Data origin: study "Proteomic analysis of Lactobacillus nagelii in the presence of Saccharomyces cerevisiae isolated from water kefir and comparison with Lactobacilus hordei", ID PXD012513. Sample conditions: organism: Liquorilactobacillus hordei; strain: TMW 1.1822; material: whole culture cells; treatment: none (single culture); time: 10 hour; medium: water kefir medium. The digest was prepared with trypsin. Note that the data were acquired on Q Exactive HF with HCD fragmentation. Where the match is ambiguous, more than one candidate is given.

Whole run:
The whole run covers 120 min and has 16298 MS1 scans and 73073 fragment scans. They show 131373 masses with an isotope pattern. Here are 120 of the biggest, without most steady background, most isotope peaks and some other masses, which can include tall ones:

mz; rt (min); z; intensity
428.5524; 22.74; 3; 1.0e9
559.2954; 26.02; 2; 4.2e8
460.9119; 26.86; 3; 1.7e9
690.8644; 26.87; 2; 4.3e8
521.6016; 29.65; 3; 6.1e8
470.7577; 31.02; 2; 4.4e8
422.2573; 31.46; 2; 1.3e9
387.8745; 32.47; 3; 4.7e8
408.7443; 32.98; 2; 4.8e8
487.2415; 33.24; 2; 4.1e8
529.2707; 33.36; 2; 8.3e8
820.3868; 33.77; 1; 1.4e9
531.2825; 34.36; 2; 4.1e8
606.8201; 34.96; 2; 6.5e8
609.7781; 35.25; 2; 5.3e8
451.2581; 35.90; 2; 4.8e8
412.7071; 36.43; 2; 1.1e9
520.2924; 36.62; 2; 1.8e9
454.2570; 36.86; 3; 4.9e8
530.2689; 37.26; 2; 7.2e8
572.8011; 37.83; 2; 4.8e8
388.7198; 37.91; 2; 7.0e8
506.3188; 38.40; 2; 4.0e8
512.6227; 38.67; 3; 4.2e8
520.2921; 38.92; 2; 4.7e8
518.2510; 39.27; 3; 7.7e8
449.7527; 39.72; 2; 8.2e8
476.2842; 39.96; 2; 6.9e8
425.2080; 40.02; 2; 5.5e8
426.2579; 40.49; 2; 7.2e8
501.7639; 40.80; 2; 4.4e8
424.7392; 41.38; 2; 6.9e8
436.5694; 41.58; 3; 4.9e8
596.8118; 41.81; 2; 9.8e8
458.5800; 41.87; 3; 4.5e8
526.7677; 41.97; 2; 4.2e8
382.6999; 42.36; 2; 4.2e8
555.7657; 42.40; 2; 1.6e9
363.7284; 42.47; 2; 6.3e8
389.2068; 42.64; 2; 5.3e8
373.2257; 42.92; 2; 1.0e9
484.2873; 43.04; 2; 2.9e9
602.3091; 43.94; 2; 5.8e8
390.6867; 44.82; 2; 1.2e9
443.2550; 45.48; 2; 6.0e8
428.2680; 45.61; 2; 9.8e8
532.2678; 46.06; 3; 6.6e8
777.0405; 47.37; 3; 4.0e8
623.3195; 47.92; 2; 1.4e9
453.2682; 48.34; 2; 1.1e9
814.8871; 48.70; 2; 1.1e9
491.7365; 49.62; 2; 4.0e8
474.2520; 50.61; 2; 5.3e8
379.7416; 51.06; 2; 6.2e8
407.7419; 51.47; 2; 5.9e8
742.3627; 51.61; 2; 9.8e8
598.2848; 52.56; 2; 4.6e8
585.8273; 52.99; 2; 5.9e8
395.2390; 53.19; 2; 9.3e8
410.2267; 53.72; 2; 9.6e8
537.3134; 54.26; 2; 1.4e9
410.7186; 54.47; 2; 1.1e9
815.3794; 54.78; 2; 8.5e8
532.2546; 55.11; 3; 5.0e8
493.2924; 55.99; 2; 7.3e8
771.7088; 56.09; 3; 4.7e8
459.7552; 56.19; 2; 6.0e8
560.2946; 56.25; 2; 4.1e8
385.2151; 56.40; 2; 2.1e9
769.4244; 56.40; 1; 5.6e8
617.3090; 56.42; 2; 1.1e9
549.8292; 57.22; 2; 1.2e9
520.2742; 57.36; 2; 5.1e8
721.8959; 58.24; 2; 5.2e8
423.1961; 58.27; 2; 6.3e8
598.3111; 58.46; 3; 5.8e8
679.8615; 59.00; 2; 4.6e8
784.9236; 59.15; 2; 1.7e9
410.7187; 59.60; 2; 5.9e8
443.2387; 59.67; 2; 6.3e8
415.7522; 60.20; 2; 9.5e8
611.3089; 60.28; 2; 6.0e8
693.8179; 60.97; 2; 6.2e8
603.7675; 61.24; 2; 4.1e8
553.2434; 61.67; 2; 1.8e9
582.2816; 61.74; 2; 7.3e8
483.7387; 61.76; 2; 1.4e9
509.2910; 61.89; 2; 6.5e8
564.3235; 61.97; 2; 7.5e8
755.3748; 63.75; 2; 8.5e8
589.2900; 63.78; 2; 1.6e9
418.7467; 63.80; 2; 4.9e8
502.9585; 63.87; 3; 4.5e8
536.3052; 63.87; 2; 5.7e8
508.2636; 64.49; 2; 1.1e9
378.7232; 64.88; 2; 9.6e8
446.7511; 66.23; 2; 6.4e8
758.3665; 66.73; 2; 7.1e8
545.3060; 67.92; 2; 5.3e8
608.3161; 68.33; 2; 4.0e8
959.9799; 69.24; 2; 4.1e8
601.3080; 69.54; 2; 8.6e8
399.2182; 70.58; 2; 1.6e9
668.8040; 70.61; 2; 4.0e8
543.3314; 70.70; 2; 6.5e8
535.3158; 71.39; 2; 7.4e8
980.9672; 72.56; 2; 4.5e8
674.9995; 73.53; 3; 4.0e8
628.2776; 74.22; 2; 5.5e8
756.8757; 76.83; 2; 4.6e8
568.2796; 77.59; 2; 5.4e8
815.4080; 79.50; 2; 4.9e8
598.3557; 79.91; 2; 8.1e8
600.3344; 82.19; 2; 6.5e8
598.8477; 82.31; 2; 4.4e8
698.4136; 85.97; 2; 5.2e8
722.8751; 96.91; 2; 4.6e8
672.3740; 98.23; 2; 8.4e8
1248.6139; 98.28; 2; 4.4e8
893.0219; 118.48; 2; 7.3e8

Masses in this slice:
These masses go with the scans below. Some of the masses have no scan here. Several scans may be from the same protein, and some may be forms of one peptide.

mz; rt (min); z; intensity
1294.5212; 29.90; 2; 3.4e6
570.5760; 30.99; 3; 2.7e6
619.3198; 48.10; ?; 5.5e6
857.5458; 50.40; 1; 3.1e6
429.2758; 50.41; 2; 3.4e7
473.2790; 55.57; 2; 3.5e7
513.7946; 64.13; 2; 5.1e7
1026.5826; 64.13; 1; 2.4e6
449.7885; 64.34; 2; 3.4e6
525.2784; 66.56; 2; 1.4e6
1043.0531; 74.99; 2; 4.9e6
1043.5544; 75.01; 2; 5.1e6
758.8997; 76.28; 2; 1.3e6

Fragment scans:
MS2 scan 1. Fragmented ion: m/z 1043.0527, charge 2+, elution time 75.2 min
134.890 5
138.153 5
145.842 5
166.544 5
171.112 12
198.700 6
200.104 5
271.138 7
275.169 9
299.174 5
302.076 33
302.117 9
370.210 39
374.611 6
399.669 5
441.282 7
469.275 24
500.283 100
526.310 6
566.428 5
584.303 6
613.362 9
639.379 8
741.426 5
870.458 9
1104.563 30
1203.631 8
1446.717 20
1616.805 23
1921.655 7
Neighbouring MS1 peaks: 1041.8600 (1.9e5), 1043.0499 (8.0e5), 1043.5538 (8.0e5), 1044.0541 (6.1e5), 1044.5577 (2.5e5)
Peptide matches:
1) VAAQVGIDQVYAEQLPQQK | 0.99
From: Cd(2+)-exporting ATPase (BSQ49_12550, A0A3S6QSM5, Liquorilactobacillus hordei)
Peak annotations: 171.112 [b2], 200.104 [int(AQ)], 271.138 [int(AAQ)], 275.169 [y2], 370.210 [b4], 441.282 [a5], 469.275 [b5], 500.283 [y4], 613.362 [y5], 639.379 [b7], 741.426 [y6], 870.458 [y7], 1104.563 [y9], 1203.631 [y10], 1446.717 [y12], 1616.805 [y14]

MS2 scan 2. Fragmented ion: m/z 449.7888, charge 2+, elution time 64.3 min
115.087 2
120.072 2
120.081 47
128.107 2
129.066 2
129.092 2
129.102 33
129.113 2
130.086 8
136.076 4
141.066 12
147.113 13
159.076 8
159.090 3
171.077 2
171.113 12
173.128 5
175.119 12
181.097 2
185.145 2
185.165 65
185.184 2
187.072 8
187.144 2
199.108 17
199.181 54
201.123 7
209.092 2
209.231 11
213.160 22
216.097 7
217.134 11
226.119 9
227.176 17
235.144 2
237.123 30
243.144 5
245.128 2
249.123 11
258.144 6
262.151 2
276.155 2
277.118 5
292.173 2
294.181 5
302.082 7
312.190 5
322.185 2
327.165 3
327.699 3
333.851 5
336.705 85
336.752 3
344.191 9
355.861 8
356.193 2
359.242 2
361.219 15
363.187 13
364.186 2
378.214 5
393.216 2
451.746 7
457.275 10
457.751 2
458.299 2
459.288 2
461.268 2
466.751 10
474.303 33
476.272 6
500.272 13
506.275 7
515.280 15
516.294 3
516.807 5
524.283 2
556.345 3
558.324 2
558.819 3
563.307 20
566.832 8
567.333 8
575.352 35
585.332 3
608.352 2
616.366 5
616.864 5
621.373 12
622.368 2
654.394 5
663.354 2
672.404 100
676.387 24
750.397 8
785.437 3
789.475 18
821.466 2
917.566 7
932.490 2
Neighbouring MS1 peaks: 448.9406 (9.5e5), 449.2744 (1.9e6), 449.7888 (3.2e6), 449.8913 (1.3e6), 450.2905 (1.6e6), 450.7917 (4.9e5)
Peptide matches:
1) ILPTIVSR | 0.98
From: DNA polymerase III subunit delta (BSQ49_02905, A0A3Q8CLE8, Liquorilactobacillus hordei)
Peak annotations: 129.113 [Imm-R], 175.119 [y1], 199.181 [a2], 227.176 [b2], 262.151 [y2], 294.181 [int(LPT-18)], 312.190 [int(LPT)], 327.699 [y6-18^2], 336.705 [y6^2], 344.191 [y3-17], 361.219 [y3], 457.275 [y4-17], 474.303 [y4], 558.324 [y5-17], 575.352 [y5], 654.394 [y6-18], 672.404 [y6]

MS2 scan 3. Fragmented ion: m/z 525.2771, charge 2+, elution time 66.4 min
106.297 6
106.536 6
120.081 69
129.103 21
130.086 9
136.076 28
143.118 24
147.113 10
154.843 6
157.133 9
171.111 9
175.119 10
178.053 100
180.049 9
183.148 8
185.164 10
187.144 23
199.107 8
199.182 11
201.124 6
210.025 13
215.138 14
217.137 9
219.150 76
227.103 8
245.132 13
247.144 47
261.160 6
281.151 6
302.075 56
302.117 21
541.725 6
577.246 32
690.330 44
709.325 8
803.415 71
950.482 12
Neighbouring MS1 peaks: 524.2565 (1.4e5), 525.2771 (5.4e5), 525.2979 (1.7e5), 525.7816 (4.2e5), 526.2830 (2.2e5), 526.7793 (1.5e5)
Peptide matches:
1) VFIIEDADK | 0.95
From: DNA polymerase III subunit delta (BSQ49_02905, A0A3Q8CLE8, Liquorilactobacillus hordei)
Peak annotations: 120.081 [Imm-F], 129.103 [y1-18], 130.086 [y1-17], 147.113 [y1], 219.150 [a2], 247.144 [b2], 261.160 [int(FI)], 577.246 [y5], 690.330 [y6], 803.415 [y7], 950.482 [y8]

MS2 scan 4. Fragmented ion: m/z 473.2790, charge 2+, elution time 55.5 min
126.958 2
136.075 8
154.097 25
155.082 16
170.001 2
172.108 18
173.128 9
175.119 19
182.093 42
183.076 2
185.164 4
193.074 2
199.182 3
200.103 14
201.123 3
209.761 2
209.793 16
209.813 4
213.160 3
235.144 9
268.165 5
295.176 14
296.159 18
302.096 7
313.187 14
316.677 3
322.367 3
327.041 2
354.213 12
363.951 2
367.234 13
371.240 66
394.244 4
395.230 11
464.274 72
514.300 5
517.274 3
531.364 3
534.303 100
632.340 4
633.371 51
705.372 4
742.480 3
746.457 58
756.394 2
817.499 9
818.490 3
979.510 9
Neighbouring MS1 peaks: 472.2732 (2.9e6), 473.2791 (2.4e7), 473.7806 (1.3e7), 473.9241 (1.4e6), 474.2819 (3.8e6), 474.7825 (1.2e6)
Peptide matches:
1) QALVYPVR | 0.99
From: Cd(2+)-exporting ATPase (BSQ49_12550, A0A3S6QSM5, Liquorilactobacillus hordei)
Peak annotations: 136.075 [Imm-Y], 172.108 [a2], 175.119 [y1], 182.093 [b2-18], 183.076 [b2-17], 185.164 [int(LV-28)], 200.103 [b2], 213.160 [int(LV)], 295.176 [b3-18], 296.159 [b3-17], 313.187 [b3], 354.213 [y3-17], 371.240 [y3], 394.244 [b4-18], 395.230 [b4-17], 464.274 [precursor-18^2], 517.274 [y4-17], 534.303 [y4], 633.371 [y5], 746.457 [y6], 817.499 [y7]

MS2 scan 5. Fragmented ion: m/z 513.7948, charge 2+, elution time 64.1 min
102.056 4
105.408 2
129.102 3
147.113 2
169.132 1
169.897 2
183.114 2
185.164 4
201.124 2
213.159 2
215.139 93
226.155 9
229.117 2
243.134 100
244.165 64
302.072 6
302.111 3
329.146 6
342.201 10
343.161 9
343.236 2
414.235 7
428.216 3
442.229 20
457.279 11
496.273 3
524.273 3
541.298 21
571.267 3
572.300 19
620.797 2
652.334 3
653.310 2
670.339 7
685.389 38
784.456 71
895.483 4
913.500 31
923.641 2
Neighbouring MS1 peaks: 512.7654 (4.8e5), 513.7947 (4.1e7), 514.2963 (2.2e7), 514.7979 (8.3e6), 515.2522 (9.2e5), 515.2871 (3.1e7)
Peptide matches:
1) IEVLDNVPK | 0.99
From: Cd(2+)-exporting ATPase (BSQ49_12550, A0A3S6QSM5, Liquorilactobacillus hordei)
Peak annotations: 102.056 [Imm-E], 129.102 [y1-18], 147.113 [y1], 185.164 [int(VL-28)], 201.124 [int(EV-28)], 213.159 [int(VL)], 215.139 [a2], 226.155 [y2-18], 229.117 [int(EV)], 243.134 [b2], 244.165 [y2], 329.146 [int(DNV)], 342.201 [b3], 343.161 [int(LDN)], 343.236 [y3], 442.229 [int(VLDN)], 457.279 [y4], 572.300 [y5], 685.389 [y6], 784.456 [y7], 895.483 [y8-18], 913.500 [y8]

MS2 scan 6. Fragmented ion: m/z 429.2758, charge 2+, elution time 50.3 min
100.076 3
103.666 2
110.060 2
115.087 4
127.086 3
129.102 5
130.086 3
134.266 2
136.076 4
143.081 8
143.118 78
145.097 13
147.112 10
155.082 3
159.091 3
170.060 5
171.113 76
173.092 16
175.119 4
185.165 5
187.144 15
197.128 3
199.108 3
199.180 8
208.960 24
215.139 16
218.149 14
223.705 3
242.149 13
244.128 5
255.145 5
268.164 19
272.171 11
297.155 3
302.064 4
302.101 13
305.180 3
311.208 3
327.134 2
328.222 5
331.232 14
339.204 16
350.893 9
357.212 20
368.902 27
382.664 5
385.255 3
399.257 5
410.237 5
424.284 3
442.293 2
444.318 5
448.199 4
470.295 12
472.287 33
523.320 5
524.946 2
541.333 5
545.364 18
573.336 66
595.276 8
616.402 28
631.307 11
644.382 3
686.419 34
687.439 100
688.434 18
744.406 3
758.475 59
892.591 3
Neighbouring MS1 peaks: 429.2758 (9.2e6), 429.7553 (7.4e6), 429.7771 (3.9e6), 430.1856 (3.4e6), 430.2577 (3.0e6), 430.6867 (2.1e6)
Peptide matches:
1) VAAATLIAK | 0.99
From: Cd(2+)-exporting ATPase (BSQ49_12550, A0A3S6QSM5, Liquorilactobacillus hordei)
Peak annotations: 115.087 [int(AA-28)], 129.102 [y1-18], 130.086 [y1-17], 143.081 [int(AA)], 143.118 [a2], 147.112 [y1], 171.113 [b2], 187.144 [int(TL-28)], 197.128 [int(TL-18)], 215.139 [int(TL)], 218.149 [y2], 242.149 [b3], 244.128 [int(AAT)], 328.222 [int(TLI)], 331.232 [y3], 357.212 [int(AATL)], 399.257 [int(ATLI)], 444.318 [y4], 545.364 [y5], 616.402 [y6], 687.439 [y7], 758.475 [y8]
Apparently also in the isolation window: ATLTSIPR, 2+, precursor 429.76. Ions: 173.092 [b2], 175.119 [y1], 272.171 [y2], 385.255 [y3], 472.287 [y4], 573.336 [y5], 686.419 [y6]

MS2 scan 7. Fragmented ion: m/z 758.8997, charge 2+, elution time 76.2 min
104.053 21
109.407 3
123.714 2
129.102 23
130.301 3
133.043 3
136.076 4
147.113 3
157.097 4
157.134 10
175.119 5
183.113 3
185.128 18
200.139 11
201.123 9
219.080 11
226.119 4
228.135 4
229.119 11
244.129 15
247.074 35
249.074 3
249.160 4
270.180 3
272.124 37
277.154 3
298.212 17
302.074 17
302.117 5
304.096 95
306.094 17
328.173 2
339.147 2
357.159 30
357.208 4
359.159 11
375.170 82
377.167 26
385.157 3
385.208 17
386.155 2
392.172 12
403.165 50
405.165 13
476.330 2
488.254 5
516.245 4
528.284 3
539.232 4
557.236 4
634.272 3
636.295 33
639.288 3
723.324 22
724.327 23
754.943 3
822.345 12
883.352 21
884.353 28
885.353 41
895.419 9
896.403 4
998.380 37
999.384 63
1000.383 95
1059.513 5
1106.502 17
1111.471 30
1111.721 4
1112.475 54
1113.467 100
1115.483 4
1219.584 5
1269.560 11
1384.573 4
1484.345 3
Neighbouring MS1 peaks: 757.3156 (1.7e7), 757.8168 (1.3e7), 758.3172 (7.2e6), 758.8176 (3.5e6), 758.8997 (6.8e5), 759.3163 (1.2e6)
Peptide matches:
1) AIILGNLADSSDEAK | 0.40
From: DNA polymerase III subunit delta (BSQ49_02905, A0A3Q8CLE8, Liquorilactobacillus hordei), if the peptide is right
Peak annotations: 129.102 [y1-18], 147.113 [y1], 157.134 [a2], 185.128 [b2], 200.139 [y2-18], 201.123 [y2-17], 298.212 [b3], 403.165 [y8-17^2], 516.245 [y10-18^2], 636.295 [y6], 822.345 [y8], 1106.502 [y11], 1219.584 [y12]
Apparently also in the isolation window: MDGVIDC[Carbamidomethyl]SPFGC[Carbamidomethyl]R, 2+, precursor 757.31. Ions: 175.119 [y1], 247.074 [b2], 304.096 [b3], 392.172 [y3], 723.324 [y6], 883.352 [y7], 998.380 [y8], 1111.471 [y9]

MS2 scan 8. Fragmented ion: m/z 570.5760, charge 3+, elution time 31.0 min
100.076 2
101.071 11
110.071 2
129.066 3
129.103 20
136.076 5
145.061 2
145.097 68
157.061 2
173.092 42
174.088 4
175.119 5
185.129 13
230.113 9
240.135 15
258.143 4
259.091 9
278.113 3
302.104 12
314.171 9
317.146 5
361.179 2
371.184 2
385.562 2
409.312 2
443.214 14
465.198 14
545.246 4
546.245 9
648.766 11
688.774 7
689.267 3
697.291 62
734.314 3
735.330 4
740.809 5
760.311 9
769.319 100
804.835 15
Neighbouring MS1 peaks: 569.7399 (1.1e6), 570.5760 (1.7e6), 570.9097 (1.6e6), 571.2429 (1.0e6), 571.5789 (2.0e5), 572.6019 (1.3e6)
Peptide matches:
1) TAGSPC[Carbamidomethyl]LNC[Carbamidomethyl]EEC[Carbamidomethyl]RR | 0.90
From: DNA polymerase III subunit delta (BSQ49_02905, A0A3Q8CLE8, Liquorilactobacillus hordei)
Peak annotations: 101.071 [int(AG-28)], 129.066 [int(AG)], 145.061 [int(GS)], 145.097 [a2], 173.092 [b2], 175.119 [y1], 230.113 [b3], 259.091 [int(EE)], 317.146 [b4], 648.766 [y9^2], 688.774 [y10-17^2], 697.291 [y10^2], 740.809 [y11^2], 760.311 [y12-18^2], 769.319 [y12^2], 804.835 [y13^2]

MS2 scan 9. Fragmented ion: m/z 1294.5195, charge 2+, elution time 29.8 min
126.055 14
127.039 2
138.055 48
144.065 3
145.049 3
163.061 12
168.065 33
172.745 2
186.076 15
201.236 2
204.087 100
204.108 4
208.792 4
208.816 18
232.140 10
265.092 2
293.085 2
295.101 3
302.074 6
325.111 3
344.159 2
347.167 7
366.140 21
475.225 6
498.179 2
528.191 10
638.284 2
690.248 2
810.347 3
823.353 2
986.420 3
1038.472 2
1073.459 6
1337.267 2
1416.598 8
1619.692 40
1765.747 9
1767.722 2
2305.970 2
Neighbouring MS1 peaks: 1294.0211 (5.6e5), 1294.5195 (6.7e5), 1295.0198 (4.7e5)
Peptide matches: no peptide assigned

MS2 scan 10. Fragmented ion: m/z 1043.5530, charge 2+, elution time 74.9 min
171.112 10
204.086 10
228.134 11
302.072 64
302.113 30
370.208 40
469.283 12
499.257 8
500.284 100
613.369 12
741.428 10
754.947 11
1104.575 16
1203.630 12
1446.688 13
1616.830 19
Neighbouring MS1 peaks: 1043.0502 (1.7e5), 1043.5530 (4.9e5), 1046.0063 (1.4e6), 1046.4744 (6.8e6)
Peptide matches:
1) VAAQVGIDQVYAEQLPQQK via the M+1 peak | 0.90
From: Cd(2+)-exporting ATPase (BSQ49_12550, A0A3S6QSM5, Liquorilactobacillus hordei)
Peak annotations: 171.112 [b2], 228.134 [int(QV)], 370.208 [b4], 469.283 [b5], 500.284 [y4], 613.369 [y5], 741.428 [y6], 1104.575 [y9], 1203.630 [y10], 1616.830 [y14]

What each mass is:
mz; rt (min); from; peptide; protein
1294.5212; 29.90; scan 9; not assigned; -
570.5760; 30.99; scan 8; TAGSPC[Carbamidomethyl]LNC[Carbamidomethyl]EEC[Carbamidomethyl]RR; DNA polymerase III subunit delta (A0A3Q8CLE8)
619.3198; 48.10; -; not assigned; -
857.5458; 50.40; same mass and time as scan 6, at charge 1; VAAATLIAK; Cd(2+)-exporting ATPase (A0A3S6QSM5)
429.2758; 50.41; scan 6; VAAATLIAK; Cd(2+)-exporting ATPase (A0A3S6QSM5)
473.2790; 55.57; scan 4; QALVYPVR; Cd(2+)-exporting ATPase (A0A3S6QSM5)
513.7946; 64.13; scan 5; IEVLDNVPK; Cd(2+)-exporting ATPase (A0A3S6QSM5)
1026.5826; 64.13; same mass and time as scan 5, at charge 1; IEVLDNVPK; Cd(2+)-exporting ATPase (A0A3S6QSM5)
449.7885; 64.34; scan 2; ILPTIVSR; DNA polymerase III subunit delta (A0A3Q8CLE8)
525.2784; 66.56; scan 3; VFIIEDADK; DNA polymerase III subunit delta (A0A3Q8CLE8)
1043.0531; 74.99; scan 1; VAAQVGIDQVYAEQLPQQK; Cd(2+)-exporting ATPase (A0A3S6QSM5)
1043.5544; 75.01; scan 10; VAAQVGIDQVYAEQLPQQK via the M+1 peak; Cd(2+)-exporting ATPase (A0A3S6QSM5)
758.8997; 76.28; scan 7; AIILGNLADSSDEAK (only a guess); DNA polymerase III subunit delta (A0A3Q8CLE8), if the peptide is right

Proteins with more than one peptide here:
- Scans 1, 4, 5, 6 and 10: 4 peptides of Cd(2+)-exporting ATPase (BSQ49_12550, A0A3S6QSM5, Liquorilactobacillus hordei). These scans cover residues 451-478, 529-537 and 596-603 of its 608 residues.
- Scans 2, 3 and 8: 3 peptides of DNA polymerase III subunit delta (BSQ49_02905, A0A3Q8CLE8, Liquorilactobacillus hordei). These scans cover residues 58-71, 113-121 and 153-160 of its 331 residues. Scan 7 may belong here too.